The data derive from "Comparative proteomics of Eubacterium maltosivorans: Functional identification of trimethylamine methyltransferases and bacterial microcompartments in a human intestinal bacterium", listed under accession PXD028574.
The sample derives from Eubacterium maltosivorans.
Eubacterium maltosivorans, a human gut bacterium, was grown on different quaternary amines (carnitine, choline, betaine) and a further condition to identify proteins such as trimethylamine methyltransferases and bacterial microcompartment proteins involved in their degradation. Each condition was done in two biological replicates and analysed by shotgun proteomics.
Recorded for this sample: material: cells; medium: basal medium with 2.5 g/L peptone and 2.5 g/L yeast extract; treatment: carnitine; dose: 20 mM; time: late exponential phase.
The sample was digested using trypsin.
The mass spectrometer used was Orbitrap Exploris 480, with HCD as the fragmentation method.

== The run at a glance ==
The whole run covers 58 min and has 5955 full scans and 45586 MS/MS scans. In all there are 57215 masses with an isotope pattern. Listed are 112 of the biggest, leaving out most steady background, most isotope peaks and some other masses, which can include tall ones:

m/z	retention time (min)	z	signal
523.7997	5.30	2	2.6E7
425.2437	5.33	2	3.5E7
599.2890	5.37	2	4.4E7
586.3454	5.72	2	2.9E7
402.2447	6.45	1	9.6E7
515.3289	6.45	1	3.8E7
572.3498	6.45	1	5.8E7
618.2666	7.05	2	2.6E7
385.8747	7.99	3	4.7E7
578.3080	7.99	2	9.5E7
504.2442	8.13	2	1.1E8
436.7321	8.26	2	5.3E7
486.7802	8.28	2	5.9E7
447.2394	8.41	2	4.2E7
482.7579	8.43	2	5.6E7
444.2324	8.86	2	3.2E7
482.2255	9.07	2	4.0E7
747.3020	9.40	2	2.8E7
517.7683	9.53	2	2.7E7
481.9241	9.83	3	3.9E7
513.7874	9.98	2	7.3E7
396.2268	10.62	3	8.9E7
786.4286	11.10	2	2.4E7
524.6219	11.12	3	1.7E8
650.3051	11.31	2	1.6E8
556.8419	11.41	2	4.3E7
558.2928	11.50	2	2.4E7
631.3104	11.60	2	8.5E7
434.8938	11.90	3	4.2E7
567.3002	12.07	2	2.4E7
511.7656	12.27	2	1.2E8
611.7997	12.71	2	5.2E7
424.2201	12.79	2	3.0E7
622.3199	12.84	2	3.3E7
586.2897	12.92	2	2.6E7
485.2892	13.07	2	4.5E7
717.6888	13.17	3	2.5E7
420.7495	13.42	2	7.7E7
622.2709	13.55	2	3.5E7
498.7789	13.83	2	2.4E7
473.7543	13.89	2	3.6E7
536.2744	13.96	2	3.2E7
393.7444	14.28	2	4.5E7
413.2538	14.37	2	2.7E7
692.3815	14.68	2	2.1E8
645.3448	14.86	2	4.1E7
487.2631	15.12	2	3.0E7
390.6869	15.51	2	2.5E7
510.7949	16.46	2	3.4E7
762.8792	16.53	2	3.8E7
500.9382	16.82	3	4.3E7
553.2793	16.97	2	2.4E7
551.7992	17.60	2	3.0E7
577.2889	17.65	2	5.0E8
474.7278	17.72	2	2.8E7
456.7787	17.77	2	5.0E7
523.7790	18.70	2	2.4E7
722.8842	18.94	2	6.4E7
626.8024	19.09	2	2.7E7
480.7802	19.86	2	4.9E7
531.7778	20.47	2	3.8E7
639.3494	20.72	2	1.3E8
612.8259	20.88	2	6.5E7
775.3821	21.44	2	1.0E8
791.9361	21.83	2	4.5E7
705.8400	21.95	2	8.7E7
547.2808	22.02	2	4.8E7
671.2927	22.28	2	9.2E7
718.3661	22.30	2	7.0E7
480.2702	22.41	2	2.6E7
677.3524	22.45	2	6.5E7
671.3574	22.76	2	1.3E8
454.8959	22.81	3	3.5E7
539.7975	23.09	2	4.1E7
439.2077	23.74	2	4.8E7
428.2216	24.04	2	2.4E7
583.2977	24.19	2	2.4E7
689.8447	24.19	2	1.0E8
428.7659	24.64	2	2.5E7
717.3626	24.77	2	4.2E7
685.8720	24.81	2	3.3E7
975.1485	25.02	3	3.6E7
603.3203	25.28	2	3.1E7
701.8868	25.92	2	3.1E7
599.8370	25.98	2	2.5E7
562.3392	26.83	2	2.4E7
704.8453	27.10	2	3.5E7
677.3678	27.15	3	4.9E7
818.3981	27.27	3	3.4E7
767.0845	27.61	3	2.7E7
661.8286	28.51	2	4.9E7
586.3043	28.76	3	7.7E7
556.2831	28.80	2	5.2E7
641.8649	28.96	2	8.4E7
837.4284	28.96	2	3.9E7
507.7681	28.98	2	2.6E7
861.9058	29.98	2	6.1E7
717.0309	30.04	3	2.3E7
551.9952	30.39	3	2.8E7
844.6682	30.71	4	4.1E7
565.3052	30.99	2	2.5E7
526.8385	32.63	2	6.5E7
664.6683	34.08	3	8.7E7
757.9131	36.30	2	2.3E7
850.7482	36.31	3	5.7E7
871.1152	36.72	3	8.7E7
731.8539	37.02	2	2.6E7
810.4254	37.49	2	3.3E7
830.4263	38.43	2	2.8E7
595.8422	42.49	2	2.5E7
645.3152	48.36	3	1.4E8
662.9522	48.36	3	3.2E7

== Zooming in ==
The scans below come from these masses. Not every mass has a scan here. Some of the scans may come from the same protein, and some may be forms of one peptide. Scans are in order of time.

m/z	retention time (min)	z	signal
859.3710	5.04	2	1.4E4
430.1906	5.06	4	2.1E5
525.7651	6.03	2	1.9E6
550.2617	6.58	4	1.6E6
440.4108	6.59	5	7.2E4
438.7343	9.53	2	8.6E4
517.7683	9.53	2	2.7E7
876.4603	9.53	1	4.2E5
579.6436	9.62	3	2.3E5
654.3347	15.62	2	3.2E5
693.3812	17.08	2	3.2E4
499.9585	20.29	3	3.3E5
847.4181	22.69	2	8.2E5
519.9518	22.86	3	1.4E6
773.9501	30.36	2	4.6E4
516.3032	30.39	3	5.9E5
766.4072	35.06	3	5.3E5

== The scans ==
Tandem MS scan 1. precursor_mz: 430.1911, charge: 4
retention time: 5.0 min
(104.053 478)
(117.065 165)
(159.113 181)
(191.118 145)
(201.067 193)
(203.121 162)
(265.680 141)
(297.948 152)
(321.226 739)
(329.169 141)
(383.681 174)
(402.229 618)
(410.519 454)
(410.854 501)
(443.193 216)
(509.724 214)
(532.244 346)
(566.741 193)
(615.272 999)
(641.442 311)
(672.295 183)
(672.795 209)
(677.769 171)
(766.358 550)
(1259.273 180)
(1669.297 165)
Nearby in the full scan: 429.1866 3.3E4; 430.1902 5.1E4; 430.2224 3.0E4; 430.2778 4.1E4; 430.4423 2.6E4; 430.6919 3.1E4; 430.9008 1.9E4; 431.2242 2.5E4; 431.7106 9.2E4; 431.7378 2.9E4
Assignments: 532.244: y6; 766.358: y8 +PH; 383.681: y8 2+; 509.724: y10 2+ +DH; 566.741: y11 2+ +N; 615.272: y12 2+ +P; 410.519: y12 3+; 672.295: y13 2+ +N; 117.065: a2; 104.053: immonium M; 410.854: y12 3+ isotope; 672.795: y13 2+ isotope
Ranked matches:
1) GSVMNPNDHPHGGGEGR (confidence 0.90)
Protein: Large ribosomal subunit protein uL2 (rplB, A0A4V1GM18)

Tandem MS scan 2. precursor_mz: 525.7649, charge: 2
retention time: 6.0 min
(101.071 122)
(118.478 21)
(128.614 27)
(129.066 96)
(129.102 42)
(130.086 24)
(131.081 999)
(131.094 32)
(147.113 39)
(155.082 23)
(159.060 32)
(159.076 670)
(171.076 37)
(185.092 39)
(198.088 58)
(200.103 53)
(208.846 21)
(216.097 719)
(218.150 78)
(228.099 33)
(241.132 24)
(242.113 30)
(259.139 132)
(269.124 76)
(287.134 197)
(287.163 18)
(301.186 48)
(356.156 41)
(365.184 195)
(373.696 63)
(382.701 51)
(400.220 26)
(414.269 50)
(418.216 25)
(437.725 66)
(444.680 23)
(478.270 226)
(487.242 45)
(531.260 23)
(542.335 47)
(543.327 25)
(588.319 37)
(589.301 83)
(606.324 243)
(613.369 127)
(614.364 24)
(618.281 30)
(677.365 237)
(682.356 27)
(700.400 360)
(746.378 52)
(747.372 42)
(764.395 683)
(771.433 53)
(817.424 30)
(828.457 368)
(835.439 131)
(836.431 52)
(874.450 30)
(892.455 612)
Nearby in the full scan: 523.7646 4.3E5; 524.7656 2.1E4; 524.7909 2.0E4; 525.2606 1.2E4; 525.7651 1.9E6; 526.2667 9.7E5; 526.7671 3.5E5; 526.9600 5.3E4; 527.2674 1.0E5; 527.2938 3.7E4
Assignments: 147.113: y1 +K; 218.150: y2 +A; 365.184: y3 +M[Oxidation]; 478.270: y4 +L; 606.324: y5 +Q; 677.365: y6 +A; 764.395: y7 +S; 382.701: y7 2+; 835.439: y8 +A; 418.216: y8 2+; 892.455: y9 +G; 159.076: b2 +SA; 216.097: b3 +G; 287.134: b4 +A; 129.102: y1-H2O; 130.086: y1-NH3; 301.186: y3-CH4SO; 414.269: y4-CH4SO; 589.301: y5-NH3; 613.369: y6-CH4SO; 700.400: y7-CH4SO; 746.378: y7-H2O; 747.372: y7-NH3; 373.696: y7-H2O 2+; 771.433: y8-CH4SO; 817.424: y8-H2O; 828.457: y9-CH4SO; 874.450: y9-H2O; 437.725: y9-H2O 2+; 198.088: b3-H2O; 269.124: b4-H2O; 356.156: b5-H2O; 131.081: a2; 259.139: a4; 129.066: int. AG; 200.103: int. AQ; 400.220: int. SAQL; 101.071: immonium Q
Ranked matches:
1) SAGASAQLM[Oxidation]AK (confidence 0.99)
Protein: Large ribosomal subunit protein uL2 (rplB, A0A4V1GM18)

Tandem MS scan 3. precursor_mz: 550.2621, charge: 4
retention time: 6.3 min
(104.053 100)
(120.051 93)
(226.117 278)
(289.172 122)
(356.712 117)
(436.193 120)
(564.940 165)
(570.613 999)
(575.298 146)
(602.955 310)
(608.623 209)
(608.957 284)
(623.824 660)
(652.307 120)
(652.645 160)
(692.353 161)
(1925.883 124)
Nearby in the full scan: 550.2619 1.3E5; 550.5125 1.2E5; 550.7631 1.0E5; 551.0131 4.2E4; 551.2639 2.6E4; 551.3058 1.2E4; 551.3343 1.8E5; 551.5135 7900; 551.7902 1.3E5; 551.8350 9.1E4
Assignments: 356.712: y7 2+; 575.298: y12 2+; 623.824: y13 2+ +P; 692.353: y14 2+ +H; 570.613: y17 3+ +PND; 608.623: y18 3+ +N; 652.307: y19 3+ +M; 226.117: b3-H2O; 104.053: immonium M; 608.957: y18 3+ isotope; 652.645: y19 3+ isotope
Ranked matches:
1) GSVMNPNDHPHGGGEGRAPVGR (confidence 0.90)
Protein: Large ribosomal subunit protein uL2 (rplB, A0A4V1GM18)

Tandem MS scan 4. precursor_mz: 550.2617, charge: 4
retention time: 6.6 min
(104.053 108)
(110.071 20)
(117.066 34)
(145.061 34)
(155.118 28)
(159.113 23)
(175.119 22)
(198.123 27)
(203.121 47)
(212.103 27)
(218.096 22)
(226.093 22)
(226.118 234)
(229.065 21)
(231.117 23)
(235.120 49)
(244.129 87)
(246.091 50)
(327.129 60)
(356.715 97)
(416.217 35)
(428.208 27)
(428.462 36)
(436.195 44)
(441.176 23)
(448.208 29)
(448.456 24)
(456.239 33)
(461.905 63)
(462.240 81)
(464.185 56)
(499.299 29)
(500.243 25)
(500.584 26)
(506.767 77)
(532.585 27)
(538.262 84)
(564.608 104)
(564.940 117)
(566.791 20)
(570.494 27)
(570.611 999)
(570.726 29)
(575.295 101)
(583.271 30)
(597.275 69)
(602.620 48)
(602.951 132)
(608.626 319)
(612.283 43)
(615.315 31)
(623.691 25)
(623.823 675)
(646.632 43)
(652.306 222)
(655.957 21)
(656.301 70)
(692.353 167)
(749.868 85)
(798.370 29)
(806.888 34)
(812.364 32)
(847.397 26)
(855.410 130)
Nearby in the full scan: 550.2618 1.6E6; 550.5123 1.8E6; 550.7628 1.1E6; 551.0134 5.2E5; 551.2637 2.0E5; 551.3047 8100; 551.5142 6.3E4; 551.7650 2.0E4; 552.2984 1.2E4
The same precursor as scan 3 and at about the same time. The peaks in common include that scan's y7 2+, y12 2+, y13 2+, y14 2+, y17 3+, y18 3+ and y19 3+.
Assignments: 175.119: y1 +R; 499.299: y5; 356.715: y7 2+ +GR; 506.767: y11 2+; 575.295: y12 2+ +H; 623.823: y13 2+ +P; 416.217: y13 3+; 692.353: y14 2+ +H; 461.905: y14 3+; 749.868: y15 2+ +D; 500.243: y15 3+; 806.888: y16 2+ +N; 538.262: y16 3+; 855.410: y17 2+ +P; 570.611: y17 3+; 608.626: y18 3+ +N; 652.306: y19 3+ +M; 145.061: b2 +GS; 244.129: b3 +V; 656.301: b20 3+; 615.315: y13-NH3 2+; 798.370: y16-NH3 2+; 226.118: b3-H2O; 117.066: a2; 203.121: int. VM-CO; 212.103: int. NP; 218.096: int. MN-CO; 231.117: int. VM; 235.120: int. HP; 246.091: int. MN; 327.129: int. PND; 441.176: int. NPND; 104.053: immonium M; 110.071: immonium H; 462.240: y14 3+ isotope
Ranked matches:
1) GSVMNPNDHPHGGGEGRAPVGR (confidence 0.99)
Protein: Large ribosomal subunit protein uL2 (rplB, A0A4V1GM18)

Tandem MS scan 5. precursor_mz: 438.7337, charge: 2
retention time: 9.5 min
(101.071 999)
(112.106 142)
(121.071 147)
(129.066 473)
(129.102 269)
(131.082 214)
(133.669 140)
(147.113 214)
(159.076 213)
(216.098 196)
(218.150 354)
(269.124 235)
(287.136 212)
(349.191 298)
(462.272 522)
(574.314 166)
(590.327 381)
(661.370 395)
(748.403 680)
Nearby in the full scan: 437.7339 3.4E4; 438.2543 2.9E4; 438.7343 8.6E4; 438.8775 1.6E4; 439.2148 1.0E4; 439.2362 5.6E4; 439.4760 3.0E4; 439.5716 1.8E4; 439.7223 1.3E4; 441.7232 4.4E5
Relative to scan 2, this peptide measures about 174.06 Da lighter. Shared peaks include scan 2's y1 and y2. Moved by the same mass: that scan's y8 to 661.370 (y6 here).
Assignments: 147.113: y1 +K; 218.150: y2 +A; 349.191: y3 +M; 462.272: y4 +L; 661.370: y6 +AQ; 748.403: y7 +S; 129.066: b2 +GA; 216.098: b3 +S; 287.136: b4 +A; 129.102: y1-H2O; 269.124: b4-H2O; 101.071: a2; 131.082: int. AS-CO; 159.076: int. AS
Ranked matches:
1) GASAQLMAK (confidence 0.99)
Protein: Large ribosomal subunit protein uL2 (rplB, A0A4V1GM18)

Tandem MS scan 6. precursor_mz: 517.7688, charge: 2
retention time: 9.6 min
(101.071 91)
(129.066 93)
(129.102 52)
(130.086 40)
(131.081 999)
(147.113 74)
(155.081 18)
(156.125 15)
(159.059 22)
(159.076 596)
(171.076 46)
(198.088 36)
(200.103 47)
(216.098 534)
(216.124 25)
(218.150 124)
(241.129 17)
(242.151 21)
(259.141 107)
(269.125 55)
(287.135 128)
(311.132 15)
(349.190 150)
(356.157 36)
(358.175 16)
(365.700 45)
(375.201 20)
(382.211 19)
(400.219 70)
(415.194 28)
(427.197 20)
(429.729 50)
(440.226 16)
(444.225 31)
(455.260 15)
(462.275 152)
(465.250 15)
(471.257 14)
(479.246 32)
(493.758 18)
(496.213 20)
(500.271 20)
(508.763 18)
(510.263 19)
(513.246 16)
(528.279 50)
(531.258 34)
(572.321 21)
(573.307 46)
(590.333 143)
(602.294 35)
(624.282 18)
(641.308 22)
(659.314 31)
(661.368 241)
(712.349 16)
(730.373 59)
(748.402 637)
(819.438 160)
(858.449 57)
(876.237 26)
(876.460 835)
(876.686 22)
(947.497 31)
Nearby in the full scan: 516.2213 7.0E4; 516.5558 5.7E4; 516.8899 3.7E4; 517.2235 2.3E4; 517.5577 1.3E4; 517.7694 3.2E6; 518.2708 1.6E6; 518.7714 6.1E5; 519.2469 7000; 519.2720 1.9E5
Relative to scan 2, the neutral mass is about 15.99 Da lighter. Recurring here: scan 2's b2, b3, b4, y1 and y2. Moved by the same mass: scan 2's y3 to 349.190, y4 to 462.275, y5 to 590.333, y6 to 661.368, y7 to 748.402.
Assignments: 147.113: y1 +K; 218.150: y2 +A; 349.190: y3 +M; 462.275: y4 +L; 590.333: y5 +Q; 661.368: y6 +A; 748.402: y7 +S; 819.438: y8 +A; 876.460: y9 +G; 947.497: y10 +A; 159.076: b2 +SA; 216.098: b3 +G; 287.135: b4 +A; 129.102: y1-H2O; 130.086: y1-NH3; 573.307: y5-NH3; 365.700: y7-H2O 2+; 858.449: y9-H2O; 429.729: y9-H2O 2+; 465.250: y10-H2O 2+; 198.088: b3-H2O; 269.125: b4-H2O; 356.157: b5-H2O; 427.197: b6-H2O; 131.081: a2; 259.141: a4; 508.763: precursor-H2O 2+; 129.066: int. AG; 200.103: int. AQ; 242.151: int. QL; 400.219: int. SAQL; 444.225: int. AQLM; 101.071: immonium Q
Ranked matches:
1) SAGASAQLMAK (confidence 0.99)
Protein: Large ribosomal subunit protein uL2 (rplB, A0A4V1GM18)

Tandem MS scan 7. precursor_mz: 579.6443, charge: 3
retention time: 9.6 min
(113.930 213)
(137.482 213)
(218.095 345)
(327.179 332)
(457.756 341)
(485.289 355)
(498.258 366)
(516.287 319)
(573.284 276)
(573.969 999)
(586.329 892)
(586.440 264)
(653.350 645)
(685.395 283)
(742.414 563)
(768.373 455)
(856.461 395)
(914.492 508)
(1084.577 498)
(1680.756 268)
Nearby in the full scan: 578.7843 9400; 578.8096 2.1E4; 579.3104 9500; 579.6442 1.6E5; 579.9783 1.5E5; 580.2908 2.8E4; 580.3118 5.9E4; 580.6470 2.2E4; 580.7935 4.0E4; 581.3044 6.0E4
Assignments: 516.287: y4; 653.350: y5 +H; 327.179: y5 2+; 768.373: y6 +D; 498.258: y8 2+ +NL; 485.289: b5; 586.329: b6 +T; 685.395: b7 +V; 742.414: b8 +G; 856.461: b9 +N; 1084.577: b11 +LD; 573.969: precursor-NH3 3+
Ranked matches:
1) RATVGTVGNLDHQNVR (confidence 0.99)
Protein: Large ribosomal subunit protein uL2 (rplB, A0A4V1GM18)

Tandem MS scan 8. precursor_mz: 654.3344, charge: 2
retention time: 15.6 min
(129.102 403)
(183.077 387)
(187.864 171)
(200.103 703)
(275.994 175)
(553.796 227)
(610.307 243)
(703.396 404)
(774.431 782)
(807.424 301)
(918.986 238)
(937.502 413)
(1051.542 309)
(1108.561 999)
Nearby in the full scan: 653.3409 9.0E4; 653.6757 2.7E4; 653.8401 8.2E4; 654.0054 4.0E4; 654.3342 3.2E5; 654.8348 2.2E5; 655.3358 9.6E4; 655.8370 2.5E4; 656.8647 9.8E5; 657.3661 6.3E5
Assignments: 703.396: y7; 774.431: y8 +A; 937.502: y9 +Y; 1051.542: y10 +N; 1108.561: y11 +G; 200.103: b2 +AQ; 129.102: y1-H2O; 610.307: y12-NH3 2+; 183.077: b2-NH3
Ranked matches:
1) AQGNYASVDAIAK (confidence 0.90)
Protein: F420-0--gamma-glutamyl ligase (CPZ25_014075, A0A4P9CC25)

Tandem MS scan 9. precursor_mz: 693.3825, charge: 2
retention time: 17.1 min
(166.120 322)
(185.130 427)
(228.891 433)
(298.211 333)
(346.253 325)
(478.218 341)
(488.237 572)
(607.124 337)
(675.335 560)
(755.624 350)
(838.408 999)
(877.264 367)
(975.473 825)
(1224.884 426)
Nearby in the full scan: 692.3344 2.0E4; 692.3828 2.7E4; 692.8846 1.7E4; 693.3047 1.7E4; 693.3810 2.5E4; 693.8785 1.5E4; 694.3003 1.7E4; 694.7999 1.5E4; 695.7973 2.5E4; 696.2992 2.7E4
Assignments: 675.335: y6; 838.408: y7 +Y; 975.473: y8 +H; 488.237: y8 2+; 185.130: b2 +IA; 298.211: b3 +L
Ranked matches:
1) IALIHYADGEKR (confidence 0.90)
Protein: Large ribosomal subunit protein uL2 (rplB, A0A4V1GM18)

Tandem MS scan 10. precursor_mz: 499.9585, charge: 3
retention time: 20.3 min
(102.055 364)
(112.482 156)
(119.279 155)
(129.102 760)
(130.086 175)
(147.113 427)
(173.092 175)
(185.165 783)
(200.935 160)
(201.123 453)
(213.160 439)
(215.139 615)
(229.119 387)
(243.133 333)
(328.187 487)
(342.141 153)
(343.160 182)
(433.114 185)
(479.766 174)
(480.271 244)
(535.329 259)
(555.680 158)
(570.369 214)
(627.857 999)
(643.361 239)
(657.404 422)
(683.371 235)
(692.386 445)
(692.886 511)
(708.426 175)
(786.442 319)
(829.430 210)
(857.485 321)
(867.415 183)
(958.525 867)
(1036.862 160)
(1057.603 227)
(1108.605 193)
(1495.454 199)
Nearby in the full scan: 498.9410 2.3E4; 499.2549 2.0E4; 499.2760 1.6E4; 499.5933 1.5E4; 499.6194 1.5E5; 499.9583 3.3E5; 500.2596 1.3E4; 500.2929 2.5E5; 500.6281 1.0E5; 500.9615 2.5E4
Assignments: 570.369: y5; 657.404: y6 +S; 786.442: y7 +E; 857.485: y8 +A; 958.525: y9 +T; 479.766: y9 2+; 1057.603: y10 +V; 643.361: y12 2+ +DI; 692.886: y13 2+ +V; 213.160: b2 +IV; 328.187: b3 +D; 185.165: a2; 102.055: immonium E
Ranked matches:
1) IVDIVTAESPGLKR (confidence 0.99)
Protein: Alpha/beta hydrolase (CPZ25_011305, A0A4P9CAM9)

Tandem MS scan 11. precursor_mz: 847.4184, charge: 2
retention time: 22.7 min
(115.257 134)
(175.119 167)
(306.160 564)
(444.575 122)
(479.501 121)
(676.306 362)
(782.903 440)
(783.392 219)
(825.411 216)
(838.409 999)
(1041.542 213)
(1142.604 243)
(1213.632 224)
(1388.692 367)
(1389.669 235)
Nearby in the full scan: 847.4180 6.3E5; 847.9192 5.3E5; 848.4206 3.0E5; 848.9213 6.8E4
Assignments: 175.119: y1 +R; 306.160: y2 +M; 676.306: y6; 782.903: y14 2+; 1388.692: b13; 1041.542: y9-NH3; 1142.604: y10-NH3; 1213.632: y11-NH3; 838.409: precursor-H2O 2+
Ranked matches:
1) EGNYATLRLPSGEMR (confidence 0.90)
Protein: Large ribosomal subunit protein uL2 (rplB, A0A4V1GM18)

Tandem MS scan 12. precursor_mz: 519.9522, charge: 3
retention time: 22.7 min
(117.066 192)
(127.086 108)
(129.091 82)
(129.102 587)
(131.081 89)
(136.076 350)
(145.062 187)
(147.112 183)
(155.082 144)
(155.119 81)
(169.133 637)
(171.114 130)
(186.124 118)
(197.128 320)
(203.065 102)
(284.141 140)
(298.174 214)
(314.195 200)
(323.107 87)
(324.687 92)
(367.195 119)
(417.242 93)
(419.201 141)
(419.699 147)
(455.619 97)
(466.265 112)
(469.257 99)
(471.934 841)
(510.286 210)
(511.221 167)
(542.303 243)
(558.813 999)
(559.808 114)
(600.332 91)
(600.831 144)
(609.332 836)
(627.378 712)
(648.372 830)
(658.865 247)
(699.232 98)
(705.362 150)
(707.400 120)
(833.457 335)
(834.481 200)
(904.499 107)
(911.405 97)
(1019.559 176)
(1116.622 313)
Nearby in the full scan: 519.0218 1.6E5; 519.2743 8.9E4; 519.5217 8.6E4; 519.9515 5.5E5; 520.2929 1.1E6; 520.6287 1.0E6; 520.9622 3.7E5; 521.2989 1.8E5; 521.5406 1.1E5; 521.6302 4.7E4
Assignments: 147.112: y1 +K; 367.195: y3 +GY; 648.372: y6 +PAL; 324.687: y6 2+; 417.242: y8 2+ +GK; 1019.559: y9 +W; 510.286: y9 2+; 1116.622: y10 +P; 558.813: y10 2+; 609.332: y11 2+ +T; 658.865: y12 2+ +V; 707.400: y13 2+ +P; 471.934: y13 3+; 145.062: b2 +SG; 129.102: y1-H2O; 600.332: y11-H2O 2+; 600.831: y11-NH3 2+; 117.066: a2; 127.086: int. GP-CO; 155.082: int. GP; 169.133: int. PV-CO; 171.114: int. LG; 186.124: int. GK; 197.128: int. PV; 284.141: int. PW; 298.174: int. PVT; 469.257: int. PWGK; 136.076: immonium Y
Ranked matches:
1) SGPVTPWGKPALGYK (confidence 0.99)
Protein: Large ribosomal subunit protein uL2 (rplB, A0A4V1GM18)

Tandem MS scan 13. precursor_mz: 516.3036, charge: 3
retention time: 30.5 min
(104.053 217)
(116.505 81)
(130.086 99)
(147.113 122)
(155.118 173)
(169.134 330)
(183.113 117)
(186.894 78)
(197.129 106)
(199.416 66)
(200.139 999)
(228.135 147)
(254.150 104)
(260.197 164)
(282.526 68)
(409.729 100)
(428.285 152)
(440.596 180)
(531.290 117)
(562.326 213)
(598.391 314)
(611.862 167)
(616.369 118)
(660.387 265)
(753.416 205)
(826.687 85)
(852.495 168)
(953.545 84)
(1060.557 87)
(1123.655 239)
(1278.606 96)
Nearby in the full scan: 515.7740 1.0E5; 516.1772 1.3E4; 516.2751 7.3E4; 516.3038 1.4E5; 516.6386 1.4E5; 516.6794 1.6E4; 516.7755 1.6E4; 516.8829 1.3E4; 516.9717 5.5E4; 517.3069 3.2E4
Assignments: 147.113: y1 +K; 260.197: y2 +L; 616.369: y5 +NIE; 852.495: y7 +VH; 1123.655: y10 +GTL; 562.326: y10 2+; 611.862: y11 2+ +V; 660.387: y12 2+ +P; 440.596: y12 3+; 228.135: b2 +NI; 130.086: y1-NH3; 200.139: a2; 169.134: int. PV-CO; 197.129: int. PV; 254.150: int. PVG
Ranked matches:
1) NIPVGTLVHNIELK (confidence 0.99)
Protein: Large ribosomal subunit protein uL2 (rplB, A0A4V1GM18)

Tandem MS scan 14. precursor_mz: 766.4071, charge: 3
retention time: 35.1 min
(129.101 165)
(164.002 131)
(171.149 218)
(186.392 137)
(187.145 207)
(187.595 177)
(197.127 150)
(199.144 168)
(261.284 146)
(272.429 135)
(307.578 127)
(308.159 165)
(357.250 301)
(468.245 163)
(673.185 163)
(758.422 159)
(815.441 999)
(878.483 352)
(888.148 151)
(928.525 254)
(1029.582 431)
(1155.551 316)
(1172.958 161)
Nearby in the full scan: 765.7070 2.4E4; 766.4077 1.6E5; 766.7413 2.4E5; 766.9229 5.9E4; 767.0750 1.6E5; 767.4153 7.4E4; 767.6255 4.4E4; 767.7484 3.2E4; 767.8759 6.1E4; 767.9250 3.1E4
Assignments: 357.250: y3 +PLK; 758.422: y6 +NC[Propionamide]L; 815.441: y7 +G; 928.525: y8 +I; 1029.582: y9 +T; 1155.551: b12; 468.245: b5-H2O; 129.101: a2
Ranked matches:
1) VGDTIVSGPEAEITIGNC[Propionamide]LPLK (confidence 0.40)
2) none of these (confidence 0.60)
Protein: Large ribosomal subunit protein uL2 (rplB, A0A4V1GM18), if the peptide is right

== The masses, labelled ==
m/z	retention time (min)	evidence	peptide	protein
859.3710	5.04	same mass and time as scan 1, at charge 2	GSVMNPNDHPHGGGEGR	rplB
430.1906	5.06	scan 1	GSVMNPNDHPHGGGEGR	rplB
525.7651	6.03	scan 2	SAGASAQLM[Oxidation]AK	rplB
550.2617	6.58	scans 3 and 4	GSVMNPNDHPHGGGEGRAPVGR	rplB
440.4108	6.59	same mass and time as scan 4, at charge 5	GSVMNPNDHPHGGGEGRAPVGR	rplB
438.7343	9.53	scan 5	GASAQLMAK	rplB
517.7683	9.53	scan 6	SAGASAQLMAK	rplB
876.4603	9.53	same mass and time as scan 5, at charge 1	GASAQLMAK	rplB
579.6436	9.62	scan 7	RATVGTVGNLDHQNVR	rplB
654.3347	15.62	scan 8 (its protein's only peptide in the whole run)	AQGNYASVDAIAK	F420-0--gamma-glutamyl ligase (A0A4P9CC25) (rests on one peptide)
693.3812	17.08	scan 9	IALIHYADGEKR	rplB
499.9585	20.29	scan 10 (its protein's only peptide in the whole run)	IVDIVTAESPGLKR	Alpha/beta hydrolase (A0A4P9CAM9) (rests on one peptide)
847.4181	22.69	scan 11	EGNYATLRLPSGEMR	rplB
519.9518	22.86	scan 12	SGPVTPWGKPALGYK	rplB
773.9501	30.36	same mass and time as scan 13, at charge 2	NIPVGTLVHNIELK	rplB
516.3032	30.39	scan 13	NIPVGTLVHNIELK	rplB
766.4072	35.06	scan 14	VGDTIVSGPEAEITIGNC[Propionamide]LPLK (only a guess)	rplB, if the peptide is right

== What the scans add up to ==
- Scans 1, 2, 3, 4, 5, 6, 7, 9, 11, 12 and 13: 9 peptides of Large ribosomal subunit protein uL2 (rplB, A0A4V1GM18). These scans cover residues 91-102, 134-147, 157-182, 189-204 and 222-258 of its 277 residues. Scan 14 may belong here too.